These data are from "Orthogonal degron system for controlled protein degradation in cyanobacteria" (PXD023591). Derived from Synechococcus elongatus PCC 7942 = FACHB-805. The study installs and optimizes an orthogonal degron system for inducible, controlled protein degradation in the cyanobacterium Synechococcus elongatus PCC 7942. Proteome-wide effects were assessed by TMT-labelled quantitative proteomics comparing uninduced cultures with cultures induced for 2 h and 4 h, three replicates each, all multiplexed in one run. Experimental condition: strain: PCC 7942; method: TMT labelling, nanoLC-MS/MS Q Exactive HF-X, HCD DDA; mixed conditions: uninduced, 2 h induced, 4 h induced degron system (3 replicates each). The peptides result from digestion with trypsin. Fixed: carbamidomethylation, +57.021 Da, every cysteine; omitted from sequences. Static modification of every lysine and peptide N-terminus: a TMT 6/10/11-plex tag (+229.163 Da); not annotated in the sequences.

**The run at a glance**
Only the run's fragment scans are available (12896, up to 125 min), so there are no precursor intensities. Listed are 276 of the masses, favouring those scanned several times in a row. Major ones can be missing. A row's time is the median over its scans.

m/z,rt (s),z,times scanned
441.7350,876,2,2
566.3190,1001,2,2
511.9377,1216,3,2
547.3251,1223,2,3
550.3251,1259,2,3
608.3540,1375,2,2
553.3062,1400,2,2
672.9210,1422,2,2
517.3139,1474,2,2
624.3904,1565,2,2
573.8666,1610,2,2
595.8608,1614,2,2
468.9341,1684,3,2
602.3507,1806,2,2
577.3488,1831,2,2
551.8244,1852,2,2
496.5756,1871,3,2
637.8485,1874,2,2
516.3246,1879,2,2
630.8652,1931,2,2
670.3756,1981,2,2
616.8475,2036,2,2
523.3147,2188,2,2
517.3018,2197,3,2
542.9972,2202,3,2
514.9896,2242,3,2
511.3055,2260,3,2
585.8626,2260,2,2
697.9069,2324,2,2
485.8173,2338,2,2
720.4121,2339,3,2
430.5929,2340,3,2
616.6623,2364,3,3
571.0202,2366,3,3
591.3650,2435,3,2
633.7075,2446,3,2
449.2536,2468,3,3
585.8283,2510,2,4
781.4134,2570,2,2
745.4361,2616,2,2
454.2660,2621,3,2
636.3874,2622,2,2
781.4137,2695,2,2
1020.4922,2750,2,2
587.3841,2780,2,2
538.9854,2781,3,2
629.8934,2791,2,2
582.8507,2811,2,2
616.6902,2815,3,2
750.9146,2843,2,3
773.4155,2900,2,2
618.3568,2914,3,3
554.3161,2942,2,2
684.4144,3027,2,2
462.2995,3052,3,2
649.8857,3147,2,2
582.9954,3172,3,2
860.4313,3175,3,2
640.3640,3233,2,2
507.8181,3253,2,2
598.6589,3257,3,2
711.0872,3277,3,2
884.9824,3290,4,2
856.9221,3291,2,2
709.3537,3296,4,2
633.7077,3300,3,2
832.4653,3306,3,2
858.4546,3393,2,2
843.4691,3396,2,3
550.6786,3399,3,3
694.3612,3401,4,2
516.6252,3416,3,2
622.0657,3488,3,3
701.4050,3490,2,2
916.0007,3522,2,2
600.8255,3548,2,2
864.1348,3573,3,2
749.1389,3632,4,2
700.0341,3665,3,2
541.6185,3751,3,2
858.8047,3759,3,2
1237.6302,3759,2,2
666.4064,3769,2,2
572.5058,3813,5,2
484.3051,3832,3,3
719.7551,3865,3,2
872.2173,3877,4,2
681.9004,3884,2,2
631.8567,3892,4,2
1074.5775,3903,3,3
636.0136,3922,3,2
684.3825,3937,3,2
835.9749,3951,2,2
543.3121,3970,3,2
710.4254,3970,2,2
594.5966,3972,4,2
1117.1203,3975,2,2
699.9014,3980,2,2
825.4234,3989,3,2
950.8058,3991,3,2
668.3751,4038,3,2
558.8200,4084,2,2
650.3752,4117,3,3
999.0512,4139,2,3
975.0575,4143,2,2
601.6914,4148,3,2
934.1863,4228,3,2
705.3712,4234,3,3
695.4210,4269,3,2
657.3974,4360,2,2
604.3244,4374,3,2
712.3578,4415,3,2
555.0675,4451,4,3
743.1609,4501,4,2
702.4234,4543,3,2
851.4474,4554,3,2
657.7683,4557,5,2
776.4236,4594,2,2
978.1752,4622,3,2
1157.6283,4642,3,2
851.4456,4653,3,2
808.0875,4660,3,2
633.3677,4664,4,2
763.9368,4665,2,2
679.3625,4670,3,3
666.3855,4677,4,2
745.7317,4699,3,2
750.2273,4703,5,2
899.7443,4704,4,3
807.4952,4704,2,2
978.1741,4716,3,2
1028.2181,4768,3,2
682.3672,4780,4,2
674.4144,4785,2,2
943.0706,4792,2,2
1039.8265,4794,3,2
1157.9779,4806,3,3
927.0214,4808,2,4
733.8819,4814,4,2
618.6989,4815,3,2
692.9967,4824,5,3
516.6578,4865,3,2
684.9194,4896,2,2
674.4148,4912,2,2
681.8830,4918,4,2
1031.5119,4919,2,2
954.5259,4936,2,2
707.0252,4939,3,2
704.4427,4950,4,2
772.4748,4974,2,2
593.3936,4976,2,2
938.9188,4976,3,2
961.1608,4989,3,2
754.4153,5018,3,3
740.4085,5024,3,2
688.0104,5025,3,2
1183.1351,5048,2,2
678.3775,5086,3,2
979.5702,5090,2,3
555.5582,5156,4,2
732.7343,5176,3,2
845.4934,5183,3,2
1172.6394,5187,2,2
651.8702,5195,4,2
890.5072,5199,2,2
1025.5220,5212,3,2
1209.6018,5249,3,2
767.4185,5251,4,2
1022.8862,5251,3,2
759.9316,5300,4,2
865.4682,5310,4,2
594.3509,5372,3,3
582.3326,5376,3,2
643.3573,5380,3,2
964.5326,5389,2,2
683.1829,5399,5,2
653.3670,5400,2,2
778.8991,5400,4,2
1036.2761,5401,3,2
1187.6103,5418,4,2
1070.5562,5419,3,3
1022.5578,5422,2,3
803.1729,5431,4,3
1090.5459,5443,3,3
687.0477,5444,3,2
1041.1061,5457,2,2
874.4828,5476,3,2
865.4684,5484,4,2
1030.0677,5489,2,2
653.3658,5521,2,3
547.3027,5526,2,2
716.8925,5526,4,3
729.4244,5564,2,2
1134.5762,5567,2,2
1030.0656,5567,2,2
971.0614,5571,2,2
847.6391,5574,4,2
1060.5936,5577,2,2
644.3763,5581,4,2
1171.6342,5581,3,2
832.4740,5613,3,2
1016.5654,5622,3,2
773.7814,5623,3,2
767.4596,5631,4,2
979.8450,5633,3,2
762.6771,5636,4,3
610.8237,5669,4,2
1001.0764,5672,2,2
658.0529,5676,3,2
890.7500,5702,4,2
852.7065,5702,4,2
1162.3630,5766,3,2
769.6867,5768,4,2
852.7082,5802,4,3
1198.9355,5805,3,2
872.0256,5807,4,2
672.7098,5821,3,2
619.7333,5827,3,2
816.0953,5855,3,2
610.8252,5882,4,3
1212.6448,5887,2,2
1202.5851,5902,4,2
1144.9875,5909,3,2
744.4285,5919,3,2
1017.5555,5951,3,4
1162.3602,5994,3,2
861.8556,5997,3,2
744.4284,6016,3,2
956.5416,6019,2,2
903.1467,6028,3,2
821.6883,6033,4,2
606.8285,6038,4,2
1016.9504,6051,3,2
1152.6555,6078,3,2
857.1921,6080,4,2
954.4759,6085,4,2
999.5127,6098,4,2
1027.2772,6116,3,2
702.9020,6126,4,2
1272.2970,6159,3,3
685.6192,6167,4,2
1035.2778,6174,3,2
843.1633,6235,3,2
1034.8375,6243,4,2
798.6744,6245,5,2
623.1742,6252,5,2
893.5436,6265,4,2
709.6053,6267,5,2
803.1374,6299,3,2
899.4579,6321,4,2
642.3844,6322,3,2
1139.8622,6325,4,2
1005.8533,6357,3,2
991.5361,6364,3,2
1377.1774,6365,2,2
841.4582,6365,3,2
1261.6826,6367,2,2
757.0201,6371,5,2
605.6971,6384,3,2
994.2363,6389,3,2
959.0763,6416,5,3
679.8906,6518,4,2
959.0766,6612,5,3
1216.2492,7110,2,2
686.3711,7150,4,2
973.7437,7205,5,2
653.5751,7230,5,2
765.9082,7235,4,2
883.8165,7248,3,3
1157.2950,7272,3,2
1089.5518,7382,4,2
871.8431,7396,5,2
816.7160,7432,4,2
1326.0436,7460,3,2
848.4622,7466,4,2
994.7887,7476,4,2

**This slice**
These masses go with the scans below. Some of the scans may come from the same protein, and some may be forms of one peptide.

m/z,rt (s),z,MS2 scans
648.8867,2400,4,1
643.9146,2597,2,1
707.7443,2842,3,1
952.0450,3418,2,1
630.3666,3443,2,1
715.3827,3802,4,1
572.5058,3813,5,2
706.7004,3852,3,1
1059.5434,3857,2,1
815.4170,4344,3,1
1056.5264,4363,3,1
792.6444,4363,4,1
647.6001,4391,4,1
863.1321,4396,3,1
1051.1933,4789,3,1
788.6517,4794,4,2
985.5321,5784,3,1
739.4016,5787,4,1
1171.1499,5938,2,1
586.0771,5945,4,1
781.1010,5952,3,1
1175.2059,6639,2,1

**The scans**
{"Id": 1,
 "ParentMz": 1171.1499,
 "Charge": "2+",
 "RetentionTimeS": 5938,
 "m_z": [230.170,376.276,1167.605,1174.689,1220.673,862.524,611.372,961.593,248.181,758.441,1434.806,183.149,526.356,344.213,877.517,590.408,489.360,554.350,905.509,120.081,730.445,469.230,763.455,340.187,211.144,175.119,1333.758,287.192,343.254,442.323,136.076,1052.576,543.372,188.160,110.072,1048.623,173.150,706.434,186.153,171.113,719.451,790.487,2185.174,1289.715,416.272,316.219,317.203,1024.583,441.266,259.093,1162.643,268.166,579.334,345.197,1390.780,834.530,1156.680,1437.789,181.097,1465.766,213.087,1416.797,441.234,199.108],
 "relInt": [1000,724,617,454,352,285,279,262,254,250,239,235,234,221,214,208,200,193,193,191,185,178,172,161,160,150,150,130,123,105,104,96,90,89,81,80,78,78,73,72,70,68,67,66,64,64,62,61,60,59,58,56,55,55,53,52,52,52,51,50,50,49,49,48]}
What it could be: {"GGPLGFFFDPTVSAETIK": "confident"}
From: Ammonium transporter (Synpcc7942_0442, Q31R45)
Assignments: 120.08 = imm F, 171.11 = internal-LG, 181.10 = internal-PT-H2O, 183.15 = internal-PL-CO, 199.11 = internal-PT, 211.14 = internal-PL, 213.09 = internal-DP, 230.17 = cleaved tag, 268.17 = internal-GPL, 287.19 = b1, 316.22 = a2, 344.21 = b2, 376.28 = y1, 441.27 = b3, 489.36 = y2, 526.36 = a4, 554.35 = b4, 579.33 = y9-NH3(2+), 590.41 = y3, 611.37 = b5, 719.45 = y4, 730.45 = a6, 758.44 = b6, 790.49 = y5, 877.52 = y6, 905.51 = b7, 1024.58 = a8, 1052.58 = b8, 1156.68 = y9-H2O, 1162.64 = prec-NH3(2+), 1167.61 = b9, 1174.69 = y9, 1289.72 = y10

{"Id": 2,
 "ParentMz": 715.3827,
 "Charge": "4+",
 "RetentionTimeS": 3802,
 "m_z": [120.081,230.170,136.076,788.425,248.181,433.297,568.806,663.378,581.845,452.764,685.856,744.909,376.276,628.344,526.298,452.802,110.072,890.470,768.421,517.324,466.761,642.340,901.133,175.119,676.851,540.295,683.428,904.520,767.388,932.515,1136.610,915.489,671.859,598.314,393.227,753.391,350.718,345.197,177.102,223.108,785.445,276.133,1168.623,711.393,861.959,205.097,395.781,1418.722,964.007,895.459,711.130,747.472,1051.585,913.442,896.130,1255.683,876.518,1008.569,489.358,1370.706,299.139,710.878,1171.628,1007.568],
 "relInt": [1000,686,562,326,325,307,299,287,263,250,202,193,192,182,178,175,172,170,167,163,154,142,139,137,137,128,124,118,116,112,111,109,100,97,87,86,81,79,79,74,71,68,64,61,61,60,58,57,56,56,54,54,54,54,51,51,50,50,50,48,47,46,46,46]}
What it could be: {"DRGGIGFFGFSYYEENKGK": "confident"}
From: Protein SphX (sphX, P39665)
Assignments: 120.08 = imm F, 136.08 = imm Y, 177.10 = internal-GF-CO, 205.10 = internal-GF, 230.17 = cleaved tag, 345.20 = b1, 376.28 = y1, 393.23 = b6(2+), 395.78 = y3(2+), 433.30 = y2, 452.80 = y4(2+), 466.76 = b7(2+), 517.32 = y5(2+), 540.30 = b8(2+), 568.81 = b9(2+), 581.85 = y6(2+), 598.31 = b4-NH3, 642.34 = b10(2+), 663.38 = y7(2+), 676.85 = b11-H2O(2+), 685.86 = b11(2+), 710.88 = prec-H2O(4+), 711.13 = prec-NH3(4+), 711.39 = b5-NH3, 744.91 = y8(2+), 767.39 = b12(2+), 768.42 = b6-NH3, 785.45 = b6, 788.43 = y9(2+), 861.96 = y10(2+), 890.47 = y11(2+), 904.52 = a7, 913.44 = b14(2+), 915.49 = b7-NH3, 932.52 = b7, 964.01 = y12(2+), 1136.61 = b9, 1370.71 = b11

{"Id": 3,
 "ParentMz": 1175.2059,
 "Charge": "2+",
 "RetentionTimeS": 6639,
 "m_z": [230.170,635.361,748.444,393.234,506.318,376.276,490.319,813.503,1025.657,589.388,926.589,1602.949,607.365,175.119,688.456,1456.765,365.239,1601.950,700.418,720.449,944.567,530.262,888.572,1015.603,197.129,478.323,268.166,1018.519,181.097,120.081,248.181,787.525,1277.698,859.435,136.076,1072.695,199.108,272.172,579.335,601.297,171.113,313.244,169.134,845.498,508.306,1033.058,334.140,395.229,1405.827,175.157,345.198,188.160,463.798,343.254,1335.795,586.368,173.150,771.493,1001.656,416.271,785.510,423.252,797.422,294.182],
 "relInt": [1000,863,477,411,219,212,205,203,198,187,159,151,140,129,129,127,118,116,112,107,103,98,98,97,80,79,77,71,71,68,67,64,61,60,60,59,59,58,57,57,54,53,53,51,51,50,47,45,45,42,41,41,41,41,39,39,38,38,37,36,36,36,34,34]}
What it could be: {"YIELPVAFDALTVVVNK": "probable"}
From: Protein SphX (sphX, P39665)
Assignments: 120.08 = imm F, 136.08 = imm Y, 169.13 = internal-PV-CO, 171.11 = internal-VA, 197.13 = internal-PV, 230.17 = cleaved tag, 268.17 = internal-PVA, 334.14 = internal-AFD, 365.24 = a1, 376.28 = y1, 393.23 = b1, 478.32 = a2, 490.32 = y2, 506.32 = b2, 530.26 = internal-PVAFD, 589.39 = y3, 601.30 = internal-PVAFDA, 607.37 = a3, 635.36 = b3, 688.46 = y4, 720.45 = a4, 748.44 = b4, 787.53 = y5, 845.50 = b5, 888.57 = y6, 944.57 = b6, 1001.66 = y7, 1015.60 = b7, 1072.70 = y8, 1277.70 = b9, 1405.83 = y11, 1601.95 = y13, 1602.95 = y13 iso1

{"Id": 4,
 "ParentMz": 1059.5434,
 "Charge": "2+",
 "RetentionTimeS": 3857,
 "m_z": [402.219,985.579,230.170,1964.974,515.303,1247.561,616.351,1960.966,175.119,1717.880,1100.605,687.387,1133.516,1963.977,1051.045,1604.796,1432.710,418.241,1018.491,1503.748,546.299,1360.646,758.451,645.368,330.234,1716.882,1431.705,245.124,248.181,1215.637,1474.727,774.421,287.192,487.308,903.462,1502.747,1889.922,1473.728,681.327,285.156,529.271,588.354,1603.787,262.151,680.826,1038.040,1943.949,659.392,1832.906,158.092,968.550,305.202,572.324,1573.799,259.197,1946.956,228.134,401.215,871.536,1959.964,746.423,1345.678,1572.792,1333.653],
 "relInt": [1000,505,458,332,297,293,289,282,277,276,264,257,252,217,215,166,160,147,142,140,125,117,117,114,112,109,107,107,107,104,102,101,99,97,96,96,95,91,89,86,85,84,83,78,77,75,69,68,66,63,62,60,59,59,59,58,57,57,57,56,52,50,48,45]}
What it could be: {"GDLTASEDDNILVQGVSR": "confident"}
From: Protein SphX (sphX, P39665)
Assignments: 158.09 = y1-NH3, 175.12 = y1, 228.13 = internal-NI, 230.17 = cleaved tag, 245.12 = y2-NH3, 259.20 = a1, 262.15 = y2, 285.16 = internal-VQG, 287.19 = b1, 401.22 = y4-NH3, 402.22 = b2, 418.24 = y4, 487.31 = a3, 515.30 = b3, 529.27 = y5-NH3, 546.30 = y5, 588.35 = a4, 616.35 = b4, 645.37 = y6, 659.39 = a5, 687.39 = b5, 746.42 = a6, 758.45 = y7, 774.42 = b6, 871.54 = y8, 903.46 = b7, 968.55 = y9-NH3, 985.58 = y9, 1018.49 = b8, 1100.61 = y10, 1133.52 = b9, 1215.64 = y11, 1247.56 = b10, 1360.65 = b11, 1431.71 = y13, 1432.71 = y13 iso1, 1473.73 = b12, 1474.73 = b12 iso1, 1502.75 = y14, 1503.75 = y14 iso1, 1572.79 = b13, 1573.80 = b13 iso1, 1603.79 = y15, 1716.88 = y16

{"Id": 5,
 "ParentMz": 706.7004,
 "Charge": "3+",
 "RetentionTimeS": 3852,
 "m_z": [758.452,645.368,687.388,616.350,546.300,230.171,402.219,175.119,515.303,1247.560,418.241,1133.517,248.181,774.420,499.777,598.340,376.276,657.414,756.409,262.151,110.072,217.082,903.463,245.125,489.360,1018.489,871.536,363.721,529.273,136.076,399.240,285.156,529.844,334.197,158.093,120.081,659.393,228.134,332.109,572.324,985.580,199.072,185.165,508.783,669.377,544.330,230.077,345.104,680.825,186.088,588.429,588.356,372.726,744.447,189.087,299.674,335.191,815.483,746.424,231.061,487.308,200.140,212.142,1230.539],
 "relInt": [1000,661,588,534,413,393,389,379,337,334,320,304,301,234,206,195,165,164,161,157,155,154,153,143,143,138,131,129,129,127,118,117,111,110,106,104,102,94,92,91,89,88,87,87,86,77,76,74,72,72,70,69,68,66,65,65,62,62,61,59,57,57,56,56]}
Same neutral mass as scan 4, at another charge and at about the same time. Shared peaks include that scan's y1, y2, y4, y5, y6, y7, y8 and y9.
What it could be: {"GDLTASEDDNILVQGVSR": "confident"}
From: Protein SphX (sphX, P39665)
Assignments: 158.09 = y1-NH3, 175.12 = y1, 186.09 = internal-QG, 189.09 = internal-SE-CO, 199.07 = internal-SE-H2O, 200.14 = internal-NI-CO, 217.08 = internal-SE, 228.13 = internal-NI, 230.08 = internal-DN, 230.17 = cleaved tag, 231.06 = internal-DD, 245.13 = y2-NH3, 262.15 = y2, 285.16 = internal-VQG, 332.11 = internal-SED, 345.10 = internal-DDN, 402.22 = b2, 418.24 = y4, 487.31 = a3, 515.30 = b3, 529.27 = y5-NH3, 546.30 = y5, 588.36 = a4, 598.34 = b4-H2O, 616.35 = b4, 645.37 = y6, 659.39 = a5, 669.38 = b5-H2O, 687.39 = b5, 746.42 = a6, 756.41 = b6-H2O, 758.45 = y7, 774.42 = b6, 871.54 = y8, 903.46 = b7, 985.58 = y9, 1018.49 = b8, 1133.52 = b9, 1230.54 = b10-NH3, 1247.56 = b10

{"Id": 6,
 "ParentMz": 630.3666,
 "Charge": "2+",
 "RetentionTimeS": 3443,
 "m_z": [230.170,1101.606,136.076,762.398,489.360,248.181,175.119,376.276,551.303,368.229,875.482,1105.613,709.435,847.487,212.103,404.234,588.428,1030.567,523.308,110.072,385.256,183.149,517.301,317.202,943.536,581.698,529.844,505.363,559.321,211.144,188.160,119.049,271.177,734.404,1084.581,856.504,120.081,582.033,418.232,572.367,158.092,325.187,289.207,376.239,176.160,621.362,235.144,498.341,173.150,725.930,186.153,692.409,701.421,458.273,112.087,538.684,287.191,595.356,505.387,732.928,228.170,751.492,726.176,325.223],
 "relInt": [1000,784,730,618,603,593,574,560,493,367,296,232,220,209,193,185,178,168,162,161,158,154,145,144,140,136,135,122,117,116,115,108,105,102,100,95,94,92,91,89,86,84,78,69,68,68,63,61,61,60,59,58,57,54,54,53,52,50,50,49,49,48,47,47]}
What it could be: {"SSFPNLPLR": "confident"}
From: Protein SphX (sphX, P39665)
Assignments: 112.09 = imm R-NH3, 120.08 = imm F, 158.09 = y1-NH3, 175.12 = y1, 230.17 = cleaved tag, 271.18 = y2-NH3, 289.21 = a1, 317.20 = b1, 325.19 = internal-PNL, 368.23 = y3-NH3, 376.24 = a2, 385.26 = y3, 404.23 = b2, 498.34 = y4, 523.31 = a3, 551.30 = b3, 595.36 = y5-NH3, 621.36 = prec-H2O(2+), 692.41 = y6-NH3, 709.44 = y6, 734.40 = a5, 762.40 = b5, 847.49 = a6, 856.50 = y7, 875.48 = b6, 943.54 = y8

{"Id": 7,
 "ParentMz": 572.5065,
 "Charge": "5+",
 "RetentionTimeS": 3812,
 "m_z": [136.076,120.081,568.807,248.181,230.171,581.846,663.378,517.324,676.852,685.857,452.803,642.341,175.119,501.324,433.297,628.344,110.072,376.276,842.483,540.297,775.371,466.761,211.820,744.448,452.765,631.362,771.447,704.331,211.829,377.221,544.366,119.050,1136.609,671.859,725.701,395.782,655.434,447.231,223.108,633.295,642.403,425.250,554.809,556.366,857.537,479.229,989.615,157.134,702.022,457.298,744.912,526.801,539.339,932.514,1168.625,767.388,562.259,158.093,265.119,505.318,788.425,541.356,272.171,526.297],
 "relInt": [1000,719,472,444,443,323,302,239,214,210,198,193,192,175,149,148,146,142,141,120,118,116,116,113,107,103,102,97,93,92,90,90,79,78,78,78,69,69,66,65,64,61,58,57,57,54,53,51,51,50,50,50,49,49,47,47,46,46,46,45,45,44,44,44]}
The same neutral mass as scan 2, in a different charge state and at about the same time. Recurring here: scan 2's y2, y3(2+), y4(2+), y5(2+), y6(2+), y7(2+), y8(2+) and y9(2+).
What it could be: {"DRGGIGFFGFSYYEENKGK": "confident"}
From: Protein SphX (sphX, P39665)
Assignments: 120.08 = imm F, 136.08 = imm Y, 230.17 = cleaved tag, 376.28 = y1, 395.78 = y3(2+), 433.30 = y2, 452.80 = y4(2+), 466.76 = b7(2+), 517.32 = y5(2+), 540.30 = b8(2+), 568.81 = b9(2+), 581.85 = y6(2+), 642.34 = b10(2+), 663.38 = y7(2+), 676.85 = b11-H2O(2+), 685.86 = b11(2+), 744.91 = y8(2+), 767.39 = b12(2+), 788.43 = y9(2+), 932.51 = b7, 1136.61 = b9

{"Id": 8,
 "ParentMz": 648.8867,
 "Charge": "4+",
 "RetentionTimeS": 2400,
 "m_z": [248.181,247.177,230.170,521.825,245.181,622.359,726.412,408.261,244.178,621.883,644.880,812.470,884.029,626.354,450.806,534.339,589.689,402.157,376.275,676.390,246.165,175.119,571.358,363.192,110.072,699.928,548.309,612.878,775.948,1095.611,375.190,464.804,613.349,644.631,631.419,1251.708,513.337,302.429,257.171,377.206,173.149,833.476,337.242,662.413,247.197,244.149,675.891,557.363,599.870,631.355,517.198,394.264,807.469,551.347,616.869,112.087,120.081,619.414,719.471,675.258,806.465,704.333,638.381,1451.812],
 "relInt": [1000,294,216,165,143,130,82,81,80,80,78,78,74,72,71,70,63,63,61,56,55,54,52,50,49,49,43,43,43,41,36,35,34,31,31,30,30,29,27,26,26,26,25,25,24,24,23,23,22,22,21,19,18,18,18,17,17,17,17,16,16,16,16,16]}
What it could be: {"NKNINVTVGVSGTGGGFKR": "confident"}
From: Protein SphX (sphX, P39665)
Assignments: 112.09 = imm R-NH3, 120.08 = imm F, 175.12 = y1, 230.17 = cleaved tag, 408.26 = b3(2+), 464.80 = b4(2+), 521.83 = b5(2+), 548.31 = y9(2+), 571.36 = b6(2+), 612.88 = b7-H2O(2+), 621.88 = b7(2+), 626.35 = y11(2+), 631.36 = y17(3+), 644.63 = prec-NH3(4+), 644.88 = prec-NH3(4+) iso1, 662.41 = y3-NH3, 675.89 = y12(2+), 699.93 = b9(2+), 726.41 = y13(2+), 775.95 = y14(2+), 833.48 = y6-NH3, 1095.61 = y9, 1251.71 = y11, 1451.81 = y13

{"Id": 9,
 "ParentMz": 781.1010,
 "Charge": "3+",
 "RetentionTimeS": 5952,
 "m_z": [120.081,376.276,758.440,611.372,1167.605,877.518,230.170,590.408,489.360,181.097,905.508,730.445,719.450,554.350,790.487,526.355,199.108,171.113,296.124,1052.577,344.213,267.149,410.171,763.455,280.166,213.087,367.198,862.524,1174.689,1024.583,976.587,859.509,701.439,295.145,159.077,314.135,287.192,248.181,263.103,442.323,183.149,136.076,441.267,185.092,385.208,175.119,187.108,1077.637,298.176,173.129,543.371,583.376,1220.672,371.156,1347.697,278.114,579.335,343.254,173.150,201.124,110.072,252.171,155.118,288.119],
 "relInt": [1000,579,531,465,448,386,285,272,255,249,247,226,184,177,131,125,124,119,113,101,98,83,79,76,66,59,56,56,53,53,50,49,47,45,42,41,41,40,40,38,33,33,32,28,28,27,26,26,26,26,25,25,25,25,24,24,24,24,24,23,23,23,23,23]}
The same neutral mass as scan 1, in a different charge state and at about the same time. Recurring here: scan 1's b9, y1, y2, y3, y4, y5, y6 and y9.
What it could be: {"GGPLGFFFDPTVSAETIK": "confident"}
From: Ammonium transporter (Synpcc7942_0442, Q31R45)
Assignments: 120.08 = imm F, 159.08 = internal-SA, 171.11 = internal-LG, 173.13 = internal-TV-CO, 181.10 = internal-PT-H2O, 185.09 = internal-DP-CO, 187.11 = internal-VS, 199.11 = internal-PT, 201.12 = internal-TV, 213.09 = internal-DP, 230.17 = cleaved tag, 263.10 = internal-FD, 267.15 = internal-FF-CO, 280.17 = internal-PTV-H2O, 287.19 = b1, 288.12 = internal-SAE, 295.15 = internal-FF, 296.12 = internal-DPT-H2O, 298.18 = internal-PTV, 314.14 = internal-DPT, 344.21 = b2, 376.28 = y1, 385.21 = internal-PTVS, 410.17 = internal-FFD, 441.27 = b3, 489.36 = y2, 526.36 = a4, 554.35 = b4, 579.34 = y9-NH3(2+), 583.38 = a5, 590.41 = y3, 611.37 = b5, 701.44 = y4-H2O, 719.45 = y4, 730.45 = a6, 758.44 = b6, 790.49 = y5, 859.51 = y6-H2O, 877.52 = y6, 905.51 = b7, 976.59 = y7, 1024.58 = a8, 1052.58 = b8, 1077.64 = y8, 1167.61 = b9, 1174.69 = y9, 1347.70 = b11-H2O

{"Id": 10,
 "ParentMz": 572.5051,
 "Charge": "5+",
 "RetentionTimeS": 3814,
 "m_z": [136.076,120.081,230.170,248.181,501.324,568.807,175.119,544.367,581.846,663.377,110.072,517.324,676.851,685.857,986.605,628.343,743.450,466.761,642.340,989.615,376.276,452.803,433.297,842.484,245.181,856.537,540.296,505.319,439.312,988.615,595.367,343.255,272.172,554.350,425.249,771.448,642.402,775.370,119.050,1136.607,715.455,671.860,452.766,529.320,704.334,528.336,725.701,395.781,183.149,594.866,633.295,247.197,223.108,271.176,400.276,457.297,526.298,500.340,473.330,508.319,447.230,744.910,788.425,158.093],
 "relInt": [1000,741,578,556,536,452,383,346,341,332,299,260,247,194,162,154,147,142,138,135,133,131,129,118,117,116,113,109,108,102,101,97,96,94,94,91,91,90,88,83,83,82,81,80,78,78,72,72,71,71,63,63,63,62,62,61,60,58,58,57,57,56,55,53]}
Same precursor as scan 7 and at about the same time. The peaks in common include that scan's y2, y3(2+), y4(2+), y5(2+), y6(2+), y7(2+), y8(2+) and y9(2+).
What it could be: {"DRGGIGFFGFSYYEENKGK": "confident"}
From: Protein SphX (sphX, P39665)
Assignments: 120.08 = imm F, 136.08 = imm Y, 230.17 = cleaved tag, 376.28 = y1, 395.78 = y3(2+), 433.30 = y2, 452.80 = y4(2+), 466.76 = b7(2+), 508.32 = y5-H2O(2+), 517.32 = y5(2+), 540.30 = b8(2+), 568.81 = b9(2+), 581.85 = y6(2+), 642.34 = b10(2+), 663.38 = y7(2+), 676.85 = b11-H2O(2+), 685.86 = b11(2+), 744.91 = y8(2+), 788.43 = y9(2+), 1136.61 = b9

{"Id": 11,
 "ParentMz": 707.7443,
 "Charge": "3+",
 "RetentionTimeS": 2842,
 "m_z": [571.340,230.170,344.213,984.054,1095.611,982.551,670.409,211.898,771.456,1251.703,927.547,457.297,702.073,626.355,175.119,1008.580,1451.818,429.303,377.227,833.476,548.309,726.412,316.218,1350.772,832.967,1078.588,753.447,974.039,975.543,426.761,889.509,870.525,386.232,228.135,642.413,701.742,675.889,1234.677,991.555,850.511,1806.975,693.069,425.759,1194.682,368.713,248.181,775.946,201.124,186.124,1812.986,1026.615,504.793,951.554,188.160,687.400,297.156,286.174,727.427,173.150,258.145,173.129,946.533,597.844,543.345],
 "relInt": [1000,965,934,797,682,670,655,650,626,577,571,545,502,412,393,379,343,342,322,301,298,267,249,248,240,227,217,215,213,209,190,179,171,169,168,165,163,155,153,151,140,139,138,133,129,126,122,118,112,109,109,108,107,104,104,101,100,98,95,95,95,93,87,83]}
Compared with scan 8, the neutral mass is about 471.31 Da lighter. Recurring here: that scan's y9, y9(2+), y11, y11(2+), y12(2+), y13, y13(2+) and y14(2+).
What it could be: {"NINVTVGVSGTGGGFKR": "confident"}
From: Protein SphX (sphX, P39665)
Assignments: 173.13 = internal-VT-CO, 175.12 = y1, 201.12 = internal-VT, 228.14 = internal-IN, 230.17 = cleaved tag, 258.15 = internal-TVG, 316.22 = a1, 344.21 = b1, 425.76 = y6(2+), 429.30 = a2, 457.30 = b2, 504.79 = y8(2+), 543.35 = a3, 548.31 = y9(2+), 571.34 = b3, 597.84 = y10(2+), 626.36 = y11(2+), 642.41 = a4, 670.41 = b4, 675.89 = y12(2+), 701.74 = prec-H2O(3+), 702.07 = prec-NH3(3+), 726.41 = y13(2+), 753.45 = b5-H2O, 771.46 = b5, 775.95 = y14(2+), 832.97 = y15(2+), 833.48 = y6-NH3, 850.51 = y6, 870.53 = b6, 889.51 = y16(2+), 927.55 = b7, 951.55 = y7, 991.56 = y8-NH3, 1008.58 = y8, 1026.62 = b8, 1078.59 = y9-NH3, 1095.61 = y9, 1194.68 = y10, 1234.68 = y11-NH3, 1251.70 = y11, 1350.77 = y12, 1451.82 = y13

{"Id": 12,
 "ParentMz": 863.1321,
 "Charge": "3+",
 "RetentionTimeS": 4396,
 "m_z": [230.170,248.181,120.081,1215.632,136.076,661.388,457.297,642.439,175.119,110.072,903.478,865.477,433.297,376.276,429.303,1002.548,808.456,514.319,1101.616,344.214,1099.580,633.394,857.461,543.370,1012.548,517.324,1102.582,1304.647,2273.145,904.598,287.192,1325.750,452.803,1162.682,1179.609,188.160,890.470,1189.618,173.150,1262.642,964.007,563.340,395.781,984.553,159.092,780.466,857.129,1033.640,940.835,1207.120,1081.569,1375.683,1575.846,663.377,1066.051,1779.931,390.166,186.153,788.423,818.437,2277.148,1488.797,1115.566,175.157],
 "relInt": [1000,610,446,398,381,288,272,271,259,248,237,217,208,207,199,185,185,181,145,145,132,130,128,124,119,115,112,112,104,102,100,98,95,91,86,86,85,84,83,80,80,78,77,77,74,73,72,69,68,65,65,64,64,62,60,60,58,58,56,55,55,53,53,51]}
Against scan 10, this peptide measures about 271.11 Da lighter. Recurring here: that scan's y1, y2, y3(2+), y4(2+), y5(2+), y7(2+) and y9(2+). Moved by the same mass: that scan's b9 to 865.48 (b7 here).
What it could be: {"GGIGFFGFSYYEENKGK": "confident"}
From: Protein SphX (sphX, P39665)
Assignments: 120.08 = imm F, 136.08 = imm Y, 230.17 = cleaved tag, 287.19 = b1, 344.21 = b2, 376.28 = y1, 395.78 = y3(2+), 429.30 = a3, 433.30 = y2, 452.80 = y4(2+), 457.30 = b3, 514.32 = b4, 517.32 = y5(2+), 633.39 = a5, 661.39 = b5, 663.38 = y7(2+), 780.47 = a6, 788.42 = y9(2+), 808.46 = b6, 857.13 = prec-H2O(3+), 857.46 = prec-NH3(3+), 865.48 = b7, 890.47 = y11(2+), 904.60 = y4, 964.01 = y12(2+), 984.55 = a8, 1012.55 = b8, 1033.64 = y5, 1066.05 = y14(2+), 1081.57 = b9-H2O, 1099.58 = b9, 1162.68 = y6, 1262.64 = b10, 1325.75 = y7, 1575.85 = y9, 1779.93 = y11

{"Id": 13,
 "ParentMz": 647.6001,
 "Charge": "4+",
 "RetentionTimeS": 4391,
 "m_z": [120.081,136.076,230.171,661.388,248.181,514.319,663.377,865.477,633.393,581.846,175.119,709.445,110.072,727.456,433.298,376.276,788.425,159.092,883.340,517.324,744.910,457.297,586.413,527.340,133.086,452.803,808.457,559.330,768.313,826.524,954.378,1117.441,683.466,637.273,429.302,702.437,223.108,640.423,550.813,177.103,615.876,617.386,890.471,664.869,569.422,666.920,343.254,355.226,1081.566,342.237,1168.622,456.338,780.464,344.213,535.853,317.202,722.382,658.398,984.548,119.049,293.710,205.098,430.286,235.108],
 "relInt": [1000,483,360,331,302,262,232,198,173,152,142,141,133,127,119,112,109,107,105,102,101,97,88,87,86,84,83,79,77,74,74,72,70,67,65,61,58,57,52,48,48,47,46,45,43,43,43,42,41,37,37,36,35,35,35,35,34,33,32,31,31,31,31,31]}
Same neutral mass as scan 12, at another charge and at about the same time. Recurring here: scan 12's b7, y1, y2, y4(2+), y5(2+), y7(2+), y9(2+) and y11(2+).
What it could be: {"GGIGFFGFSYYEENKGK": "confident"}
From: Protein SphX (sphX, P39665)
Assignments: 120.08 = imm F, 136.08 = imm Y, 177.10 = internal-GF-CO, 205.10 = internal-GF, 230.17 = cleaved tag, 235.11 = internal-FS, 344.21 = b2, 376.28 = y1, 429.30 = a3, 433.30 = y2, 452.80 = y4(2+), 457.30 = b3, 514.32 = b4, 517.32 = y5(2+), 581.85 = y6(2+), 633.39 = a5, 661.39 = b5, 663.38 = y7(2+), 744.91 = y8(2+), 780.46 = a6, 788.43 = y9(2+), 808.46 = b6, 865.48 = b7, 890.47 = y11(2+), 1081.57 = b9-H2O
Probably mixed in: SPLLSVYADMSNTCR (3+), giving 175.12 = y1, 527.34 = b3, 637.27 = y5, 640.42 = b4, 727.46 = b5, 768.31 = y6, 826.52 = b6, 883.34 = y7, 954.38 = y8, 1117.44 = y9

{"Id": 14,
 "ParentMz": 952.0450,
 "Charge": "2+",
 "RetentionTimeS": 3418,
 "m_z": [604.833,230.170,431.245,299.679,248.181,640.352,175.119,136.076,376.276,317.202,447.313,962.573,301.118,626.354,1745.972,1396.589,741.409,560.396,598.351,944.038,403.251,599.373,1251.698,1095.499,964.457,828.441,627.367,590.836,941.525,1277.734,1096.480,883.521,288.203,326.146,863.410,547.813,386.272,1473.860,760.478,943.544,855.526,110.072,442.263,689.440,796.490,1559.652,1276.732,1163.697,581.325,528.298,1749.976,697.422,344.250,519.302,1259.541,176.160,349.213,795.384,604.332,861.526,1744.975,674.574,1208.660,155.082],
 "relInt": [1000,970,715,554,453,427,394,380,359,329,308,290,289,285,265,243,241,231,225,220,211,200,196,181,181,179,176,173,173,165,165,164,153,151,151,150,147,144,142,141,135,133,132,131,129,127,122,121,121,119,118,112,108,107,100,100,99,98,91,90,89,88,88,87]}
What it could be: {"SNPVNSITTAELAK": "confident"}
From: Protein SphX (sphX, P39665)
Assignments: 230.17 = cleaved tag, 317.20 = b1, 376.28 = y1, 403.25 = a2, 431.25 = b2, 447.31 = y2, 528.30 = b3, 560.40 = y3, 599.37 = a4, 627.37 = b4, 689.44 = y4, 741.41 = b5, 760.48 = y5, 828.44 = b6, 861.53 = y6, 941.53 = b7, 943.54 = prec-NH3(2+), 944.04 = prec-NH3(2+) iso1, 962.57 = y7, 1276.73 = y10, 1277.73 = y10 iso1

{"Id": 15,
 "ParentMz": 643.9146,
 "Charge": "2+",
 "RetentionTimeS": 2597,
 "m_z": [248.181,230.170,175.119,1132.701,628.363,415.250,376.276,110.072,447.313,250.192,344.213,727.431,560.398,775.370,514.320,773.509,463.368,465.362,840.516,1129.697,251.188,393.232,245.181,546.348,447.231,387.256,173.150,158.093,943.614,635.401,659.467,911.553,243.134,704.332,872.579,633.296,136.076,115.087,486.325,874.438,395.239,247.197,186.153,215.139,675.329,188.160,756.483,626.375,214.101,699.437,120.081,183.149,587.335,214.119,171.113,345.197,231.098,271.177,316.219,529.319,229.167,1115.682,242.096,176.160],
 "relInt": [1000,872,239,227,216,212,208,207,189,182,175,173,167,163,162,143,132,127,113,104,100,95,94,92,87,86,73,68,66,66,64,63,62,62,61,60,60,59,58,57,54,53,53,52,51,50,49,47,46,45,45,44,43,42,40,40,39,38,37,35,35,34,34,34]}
What it could be: {"NAVNVLAK": "confident"}
From: Ammonium transporter (Synpcc7942_0442, Q31R45)
Assignments: 230.17 = cleaved tag, 316.22 = a1, 344.21 = b1, 376.28 = y1, 387.26 = y5(2+), 415.25 = b2, 447.31 = y2, 486.33 = a3, 514.32 = b3, 560.40 = y3, 628.36 = b4, 635.40 = prec-NH3(2+), 659.47 = y4, 699.44 = a5, 727.43 = b5, 756.48 = y5-NH3, 773.51 = y5, 840.52 = b6, 872.58 = y6, 911.55 = b7, 943.61 = y7

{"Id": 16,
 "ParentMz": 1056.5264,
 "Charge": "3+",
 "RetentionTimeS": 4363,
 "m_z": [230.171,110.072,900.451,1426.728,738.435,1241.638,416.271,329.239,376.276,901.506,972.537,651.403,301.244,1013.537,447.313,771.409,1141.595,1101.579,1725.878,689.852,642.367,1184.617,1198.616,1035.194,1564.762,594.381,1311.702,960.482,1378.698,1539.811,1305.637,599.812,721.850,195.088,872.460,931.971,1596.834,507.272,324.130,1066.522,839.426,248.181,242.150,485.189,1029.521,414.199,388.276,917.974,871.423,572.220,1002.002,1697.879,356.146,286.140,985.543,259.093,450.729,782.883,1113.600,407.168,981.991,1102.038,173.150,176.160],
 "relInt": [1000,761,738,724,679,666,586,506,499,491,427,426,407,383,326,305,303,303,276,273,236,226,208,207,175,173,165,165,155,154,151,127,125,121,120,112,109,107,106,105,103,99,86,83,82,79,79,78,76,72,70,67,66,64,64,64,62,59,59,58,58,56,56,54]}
What it could be: {"VSPEEELQGLDIGEHGM[Oxidation]EAYSGFAK": "confident"}
From: Ammonium transporter (Synpcc7942_0442, Q31R45)
Assignments: 110.07 = imm H, 195.09 = internal-HG, 230.17 = cleaved tag, 242.15 = internal-LQ, 259.09 = internal-EE, 286.14 = internal-GLD, 301.24 = a1, 324.13 = internal-GEH, 329.24 = b1, 356.15 = internal-PEE, 376.28 = y1, 388.28 = a2, 414.20 = internal-QGLD, 416.27 = b2, 447.31 = y2, 485.19 = internal-PEEE, 594.38 = y3, 642.37 = b4, 651.40 = y4, 689.85 = y11-CH4SO(2+), 721.85 = y11(2+), 738.44 = y5, 771.41 = b5, 839.43 = y14-CH4SO(2+), 871.42 = y14(2+), 872.46 = a6, 900.45 = b6, 901.51 = y6, 931.97 = b15(2+), 960.48 = b16(2+), 972.54 = y7, 985.54 = a7, 1013.54 = b7, 1035.19 = prec-CH4SO(3+), 1101.58 = y8, 1113.60 = a8, 1141.60 = b8, 1184.62 = y9-CH4SO, 1198.62 = b9, 1241.64 = y10-CH4SO, 1305.64 = y10, 1311.70 = b10, 1378.70 = y11-CH4SO, 1426.73 = b11, 1539.81 = b12, 1564.76 = y13-CH4SO, 1596.83 = b13, 1697.88 = a14, 1725.88 = b14

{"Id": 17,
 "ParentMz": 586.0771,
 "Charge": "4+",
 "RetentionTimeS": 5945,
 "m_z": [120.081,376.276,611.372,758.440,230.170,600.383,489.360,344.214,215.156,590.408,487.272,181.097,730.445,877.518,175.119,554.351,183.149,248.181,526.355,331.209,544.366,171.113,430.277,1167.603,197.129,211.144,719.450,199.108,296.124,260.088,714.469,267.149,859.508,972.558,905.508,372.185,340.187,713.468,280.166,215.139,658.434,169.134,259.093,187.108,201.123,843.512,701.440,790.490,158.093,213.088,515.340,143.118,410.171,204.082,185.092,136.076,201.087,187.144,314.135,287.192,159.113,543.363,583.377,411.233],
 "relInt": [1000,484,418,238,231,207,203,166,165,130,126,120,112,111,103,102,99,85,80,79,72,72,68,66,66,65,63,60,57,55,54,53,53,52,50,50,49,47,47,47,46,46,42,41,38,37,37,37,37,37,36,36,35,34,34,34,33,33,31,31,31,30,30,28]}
The same neutral mass as scan 9, in a different charge state and at about the same time. The peaks in common include that scan's b7, b9, y1, y2, y3, y4, y5 and y6.
What it could be: {"GGPLGFFFDPTVSAETIK": "confident"}
From: Ammonium transporter (Synpcc7942_0442, Q31R45)
Assignments: 120.08 = imm F, 143.12 = internal-LG-CO, 159.11 = internal-VS-CO, 171.11 = internal-LG, 181.10 = internal-PT-H2O, 183.15 = internal-PL-CO, 185.09 = internal-DP-CO, 187.11 = internal-VS, 187.14 = internal-TI-CO, 197.13 = internal-TI-H2O, 199.11 = internal-PT, 201.09 = internal-AE, 201.12 = internal-TV, 211.14 = internal-PL, 213.09 = internal-DP, 215.14 = internal-TI, 230.17 = cleaved tag, 287.19 = b1, 296.12 = internal-DPT-H2O, 314.14 = internal-DPT, 344.21 = b2, 376.28 = y1, 410.17 = internal-FFD, 489.36 = y2, 526.36 = a4, 554.35 = b4, 583.38 = a5, 590.41 = y3, 611.37 = b5, 701.44 = y4-H2O, 719.45 = y4, 730.45 = a6, 758.44 = b6, 790.49 = y5, 859.51 = y6-H2O, 877.52 = y6, 905.51 = b7, 1167.60 = b9

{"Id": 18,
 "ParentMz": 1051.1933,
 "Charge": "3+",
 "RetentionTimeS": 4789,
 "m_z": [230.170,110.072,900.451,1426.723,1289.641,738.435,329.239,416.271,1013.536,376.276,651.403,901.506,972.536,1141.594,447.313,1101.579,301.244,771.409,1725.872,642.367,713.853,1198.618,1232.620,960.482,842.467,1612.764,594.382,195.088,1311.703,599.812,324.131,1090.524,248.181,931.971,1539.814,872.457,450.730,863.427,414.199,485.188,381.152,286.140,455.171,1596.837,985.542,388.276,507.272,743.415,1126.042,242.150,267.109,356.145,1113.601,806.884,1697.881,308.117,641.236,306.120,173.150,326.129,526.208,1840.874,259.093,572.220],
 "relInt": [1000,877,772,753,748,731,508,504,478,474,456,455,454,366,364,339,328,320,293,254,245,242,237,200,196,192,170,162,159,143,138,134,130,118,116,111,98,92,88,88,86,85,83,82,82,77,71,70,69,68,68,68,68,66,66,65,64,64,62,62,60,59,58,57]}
Compared with scan 16, this peptide measures about 16.00 Da lighter. The peaks in common include that scan's y1, y2, y3, y4, y5, y6, y7 and y8. Shifted by that mass, divided by the ion's charge: that scan's y10 to 1289.64, y11(2+) to 713.85, y14(2+) to 863.43.
What it could be: {"VSPEEELQGLDIGEHGMEAYSGFAK": "confident"}
From: Ammonium transporter (Synpcc7942_0442, Q31R45)
Assignments: 110.07 = imm H, 195.09 = internal-HG, 230.17 = cleaved tag, 242.15 = internal-LQ, 259.09 = internal-EE, 267.11 = internal-EH, 286.14 = internal-GLD, 301.24 = a1, 306.12 = internal-GEH-H2O, 324.13 = internal-GEH, 326.13 = internal-HGM, 329.24 = b1, 356.15 = internal-PEE, 376.28 = y1, 381.15 = internal-GEHG, 388.28 = a2, 414.20 = internal-QGLD, 416.27 = b2, 447.31 = y2, 455.17 = internal-EHGM, 485.19 = internal-PEEE, 594.38 = y3, 642.37 = b4, 651.40 = y4, 713.85 = y11(2+), 738.44 = y5, 743.42 = a5, 771.41 = b5, 806.88 = y13(2+), 863.43 = y14(2+), 872.46 = a6, 900.45 = b6, 901.51 = y6, 931.97 = b15(2+), 960.48 = b16(2+), 972.54 = y7, 985.54 = a7, 1013.54 = b7, 1090.52 = b18(2+), 1101.58 = y8, 1113.60 = a8, 1126.04 = b19(2+), 1141.59 = b8, 1198.62 = b9, 1232.62 = y9, 1289.64 = y10, 1311.70 = b10, 1426.72 = b11, 1539.81 = b12, 1596.84 = b13, 1612.76 = y13, 1697.88 = a14, 1725.87 = b14, 1840.87 = y15

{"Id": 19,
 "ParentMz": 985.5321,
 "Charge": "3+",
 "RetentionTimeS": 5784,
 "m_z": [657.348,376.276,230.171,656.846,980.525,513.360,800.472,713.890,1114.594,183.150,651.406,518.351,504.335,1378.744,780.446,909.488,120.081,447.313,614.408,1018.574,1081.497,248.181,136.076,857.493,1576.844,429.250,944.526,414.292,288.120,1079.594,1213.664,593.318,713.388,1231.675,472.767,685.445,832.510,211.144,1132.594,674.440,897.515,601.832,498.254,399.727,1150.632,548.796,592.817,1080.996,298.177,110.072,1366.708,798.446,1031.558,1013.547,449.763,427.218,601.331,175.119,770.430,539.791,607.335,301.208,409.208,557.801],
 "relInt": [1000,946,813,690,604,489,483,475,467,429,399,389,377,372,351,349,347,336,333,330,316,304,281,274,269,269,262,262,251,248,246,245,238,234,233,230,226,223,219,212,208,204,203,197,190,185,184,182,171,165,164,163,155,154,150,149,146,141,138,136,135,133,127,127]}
What it could be: {"ALVTADGSSTVFPISEAVAEEFQK": "confident"}
From: Protein SphX (sphX, P39665)
Assignments: 120.08 = imm F, 183.15 = internal-PI-CO, 211.14 = internal-PI, 230.17 = cleaved tag, 288.12 = internal-TAD, 298.18 = internal-PIS, 301.21 = b1, 376.28 = y1, 414.29 = b2, 427.22 = internal-PISE, 498.25 = internal-PISEA, 504.34 = y2, 513.36 = b3, 614.41 = b4, 651.41 = y3, 685.45 = b5, 780.45 = y4, 800.47 = b6, 857.49 = b7, 909.49 = y5, 944.53 = b8, 980.53 = y6, 1013.55 = b9-H2O, 1031.56 = b9, 1079.59 = y7, 1114.59 = b10-H2O, 1150.63 = y8, 1213.66 = b11-H2O, 1231.68 = b11, 1366.71 = y10, 1378.74 = b12, 1576.84 = y12

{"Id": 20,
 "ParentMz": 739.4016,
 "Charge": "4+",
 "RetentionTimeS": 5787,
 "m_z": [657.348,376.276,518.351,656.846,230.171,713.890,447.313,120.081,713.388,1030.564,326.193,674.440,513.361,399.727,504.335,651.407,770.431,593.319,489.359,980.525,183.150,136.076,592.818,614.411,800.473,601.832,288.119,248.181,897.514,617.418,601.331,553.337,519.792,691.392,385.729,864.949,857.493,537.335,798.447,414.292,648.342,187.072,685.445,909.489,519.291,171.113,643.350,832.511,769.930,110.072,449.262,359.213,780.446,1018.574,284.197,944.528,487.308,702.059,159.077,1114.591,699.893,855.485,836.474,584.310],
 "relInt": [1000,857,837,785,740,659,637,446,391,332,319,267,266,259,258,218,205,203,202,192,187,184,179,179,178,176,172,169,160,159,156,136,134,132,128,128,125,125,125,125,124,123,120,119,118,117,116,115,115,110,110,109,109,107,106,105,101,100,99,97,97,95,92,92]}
Same neutral mass as scan 19, at another charge and at about the same time. Recurring here: scan 19's b7, b8, y1, y2, y3, y4, y5 and y6.
What it could be: {"ALVTADGSSTVFPISEAVAEEFQK": "confident"}
From: Protein SphX (sphX, P39665)
Assignments: 120.08 = imm F, 230.17 = cleaved tag, 288.12 = internal-TAD, 376.28 = y1, 414.29 = b2, 487.31 = y2-NH3, 504.34 = y2, 513.36 = b3, 614.41 = b4, 651.41 = y3, 685.45 = b5, 780.45 = y4, 800.47 = b6, 857.49 = b7, 909.49 = y5, 944.53 = b8, 980.53 = y6, 1114.59 = b10-H2O

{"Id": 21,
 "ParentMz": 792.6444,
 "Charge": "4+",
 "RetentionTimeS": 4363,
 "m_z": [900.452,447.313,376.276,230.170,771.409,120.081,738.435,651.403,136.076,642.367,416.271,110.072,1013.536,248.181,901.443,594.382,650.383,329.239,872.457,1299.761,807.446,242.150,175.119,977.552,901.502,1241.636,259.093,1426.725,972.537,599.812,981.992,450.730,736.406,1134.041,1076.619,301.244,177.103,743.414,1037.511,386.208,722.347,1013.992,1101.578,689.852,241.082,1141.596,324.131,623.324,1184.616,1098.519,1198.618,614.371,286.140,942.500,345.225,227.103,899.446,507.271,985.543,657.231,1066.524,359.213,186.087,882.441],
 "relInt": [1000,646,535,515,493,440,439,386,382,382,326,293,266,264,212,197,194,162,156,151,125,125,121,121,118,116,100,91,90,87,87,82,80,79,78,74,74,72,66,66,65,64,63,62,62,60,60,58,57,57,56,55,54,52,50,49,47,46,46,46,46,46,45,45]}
Same neutral mass as scan 16, in a different charge state and at about the same time. Shared peaks include that scan's y1, y2, y3, y4, y5, y6, y7 and y8.
What it could be: {"VSPEEELQGLDIGEHGM[Oxidation]EAYSGFAK": "confident"}
From: Ammonium transporter (Synpcc7942_0442, Q31R45)
Assignments: 110.07 = imm H, 120.08 = imm F, 136.08 = imm Y, 186.09 = internal-QG, 227.10 = internal-PE, 230.17 = cleaved tag, 241.08 = internal-EE-H2O, 242.15 = internal-LQ, 259.09 = internal-EE, 286.14 = internal-GLD, 301.24 = a1, 324.13 = internal-GEH, 329.24 = b1, 376.28 = y1, 416.27 = b2, 447.31 = y2, 594.38 = y3, 614.37 = a4, 642.37 = b4, 651.40 = y4, 738.44 = y5, 743.41 = a5, 771.41 = b5, 872.46 = a6, 882.44 = b6-H2O, 900.45 = b6, 901.50 = y6, 972.54 = y7, 981.99 = y17-CH4SO(2+), 985.54 = a7, 1013.54 = b7, 1013.99 = y17(2+), 1098.52 = b18(2+), 1101.58 = y8, 1134.04 = b19(2+), 1141.60 = b8, 1184.62 = y9-CH4SO, 1198.62 = b9, 1241.64 = y10-CH4SO, 1426.73 = b11
Probably mixed in: ETYLALGVPGASVAEGVRK (3+), giving 623.32 = b3, 736.41 = b4, 807.45 = b5, 977.55 = b7, 1076.62 = b8, 1299.76 = y11

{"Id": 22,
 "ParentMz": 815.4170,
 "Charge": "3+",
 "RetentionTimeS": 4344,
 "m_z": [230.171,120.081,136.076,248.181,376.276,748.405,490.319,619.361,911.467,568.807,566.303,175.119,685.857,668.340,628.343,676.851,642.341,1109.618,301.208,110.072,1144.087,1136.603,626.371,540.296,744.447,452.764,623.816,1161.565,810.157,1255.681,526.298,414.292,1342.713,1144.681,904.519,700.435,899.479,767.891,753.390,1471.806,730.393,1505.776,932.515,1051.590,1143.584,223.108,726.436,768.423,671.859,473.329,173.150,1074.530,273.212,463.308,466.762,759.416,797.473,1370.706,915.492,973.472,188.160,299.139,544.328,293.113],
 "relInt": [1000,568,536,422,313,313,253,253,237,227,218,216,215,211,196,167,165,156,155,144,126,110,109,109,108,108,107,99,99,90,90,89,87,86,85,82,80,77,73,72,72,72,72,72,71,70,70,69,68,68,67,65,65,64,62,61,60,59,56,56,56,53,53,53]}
Against scan 10, the neutral mass is about 414.26 Da lighter. Shared peaks include that scan's b7(2+), b8(2+), b9, b9(2+), b10(2+), b11(2+) and y1.
What it could be: {"DRGGIGFFGFSYYEENK": "confident"}
From: Protein SphX (sphX, P39665)
Assignments: 120.08 = imm F, 136.08 = imm Y, 230.17 = cleaved tag, 293.11 = internal-YE, 376.28 = y1, 466.76 = b7(2+), 490.32 = y2, 540.30 = b8(2+), 568.81 = b9(2+), 619.36 = y3, 642.34 = b10(2+), 676.85 = b11-H2O(2+), 685.86 = b11(2+), 730.39 = y4-H2O, 748.41 = y4, 768.42 = b6-NH3, 904.52 = a7, 911.47 = y5, 915.49 = b7-NH3, 932.52 = b7, 1074.53 = y6, 1136.60 = b9, 1161.57 = y7, 1342.71 = a11, 1370.71 = b11

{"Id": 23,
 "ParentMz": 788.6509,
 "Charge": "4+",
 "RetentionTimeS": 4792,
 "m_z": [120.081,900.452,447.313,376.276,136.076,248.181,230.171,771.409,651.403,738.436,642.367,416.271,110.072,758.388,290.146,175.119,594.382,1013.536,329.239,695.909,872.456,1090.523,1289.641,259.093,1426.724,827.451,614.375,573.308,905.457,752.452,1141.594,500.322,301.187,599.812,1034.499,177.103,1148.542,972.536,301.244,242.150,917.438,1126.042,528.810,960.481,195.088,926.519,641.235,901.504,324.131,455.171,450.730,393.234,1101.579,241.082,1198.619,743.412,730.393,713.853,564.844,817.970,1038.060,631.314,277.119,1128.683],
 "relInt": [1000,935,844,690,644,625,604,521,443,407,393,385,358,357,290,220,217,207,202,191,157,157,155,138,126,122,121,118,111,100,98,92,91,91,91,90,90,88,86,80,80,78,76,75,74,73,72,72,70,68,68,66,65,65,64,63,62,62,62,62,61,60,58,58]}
The same neutral mass as scan 18, in a different charge state and at about the same time. Shared peaks include scan 18's y3, y4, y5, y6, y7, y8, y10 and y11(2+).
What it could be: {"VSPEEELQGLDIGEHGMEAYSGFAK": "confident"}
From: Ammonium transporter (Synpcc7942_0442, Q31R45)
Assignments: 110.07 = imm H, 120.08 = imm F, 136.08 = imm Y, 195.09 = internal-HG, 230.17 = cleaved tag, 241.08 = internal-EE-H2O, 242.15 = internal-LQ, 259.09 = internal-EE, 301.24 = a1, 324.13 = internal-GEH, 329.24 = b1, 376.28 = y1, 416.27 = b2, 447.31 = y2, 455.17 = internal-EHGM, 594.38 = y3, 614.38 = a4, 642.37 = b4, 651.40 = y4, 713.85 = y11(2+), 738.44 = y5, 743.41 = a5, 771.41 = b5, 872.46 = a6, 900.45 = b6, 901.50 = y6, 960.48 = b16(2+), 972.54 = y7, 1013.54 = b7, 1090.52 = b18(2+), 1101.58 = y8, 1126.04 = b19(2+), 1141.59 = b8, 1198.62 = b9, 1289.64 = y10, 1426.72 = b11

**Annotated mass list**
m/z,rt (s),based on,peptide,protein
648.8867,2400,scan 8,NKNINVTVGVSGTGGGFKR,sphX
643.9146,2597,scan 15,NAVNVLAK,Ammonium transporter (Q31R45)
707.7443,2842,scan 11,NINVTVGVSGTGGGFKR,sphX
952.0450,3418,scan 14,SNPVNSITTAELAK,sphX
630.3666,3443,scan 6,SSFPNLPLR,sphX
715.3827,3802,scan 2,DRGGIGFFGFSYYEENKGK,sphX
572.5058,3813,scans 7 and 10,DRGGIGFFGFSYYEENKGK,sphX
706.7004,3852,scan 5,GDLTASEDDNILVQGVSR,sphX
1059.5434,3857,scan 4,GDLTASEDDNILVQGVSR,sphX
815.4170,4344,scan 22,DRGGIGFFGFSYYEENK,sphX
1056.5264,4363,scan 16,VSPEEELQGLDIGEHGM[Oxidation]EAYSGFAK,Ammonium transporter (Q31R45)
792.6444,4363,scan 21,VSPEEELQGLDIGEHGM[Oxidation]EAYSGFAK,Ammonium transporter (Q31R45)
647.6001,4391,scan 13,GGIGFFGFSYYEENKGK,sphX
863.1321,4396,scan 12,GGIGFFGFSYYEENKGK,sphX
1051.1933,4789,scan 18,VSPEEELQGLDIGEHGMEAYSGFAK,Ammonium transporter (Q31R45)
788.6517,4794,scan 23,VSPEEELQGLDIGEHGMEAYSGFAK,Ammonium transporter (Q31R45)
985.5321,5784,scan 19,ALVTADGSSTVFPISEAVAEEFQK,sphX
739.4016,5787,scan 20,ALVTADGSSTVFPISEAVAEEFQK,sphX
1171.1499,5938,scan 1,GGPLGFFFDPTVSAETIK,Ammonium transporter (Q31R45)
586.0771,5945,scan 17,GGPLGFFFDPTVSAETIK,Ammonium transporter (Q31R45)
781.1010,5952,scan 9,GGPLGFFFDPTVSAETIK,Ammonium transporter (Q31R45)
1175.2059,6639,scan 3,YIELPVAFDALTVVVNK,sphX

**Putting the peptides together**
- Scans 1, 9, 15, 16, 17, 18, 21 and 23: 3 peptides of Ammonium transporter (Synpcc7942_0442, Q31R45). These scans cover residues 109-116, 151-168 and 462-486 of its 497 residues.
- Scans 2, 3, 4, 5, 6, 7, 8, 10, 11, 12, 13, 14, 19, 20 and 22: 10 peptides of Protein SphX (sphX, P39665). These scans cover residues 35-58, 60-78, 108-138, 156-164 and 190-226 of its 337 residues.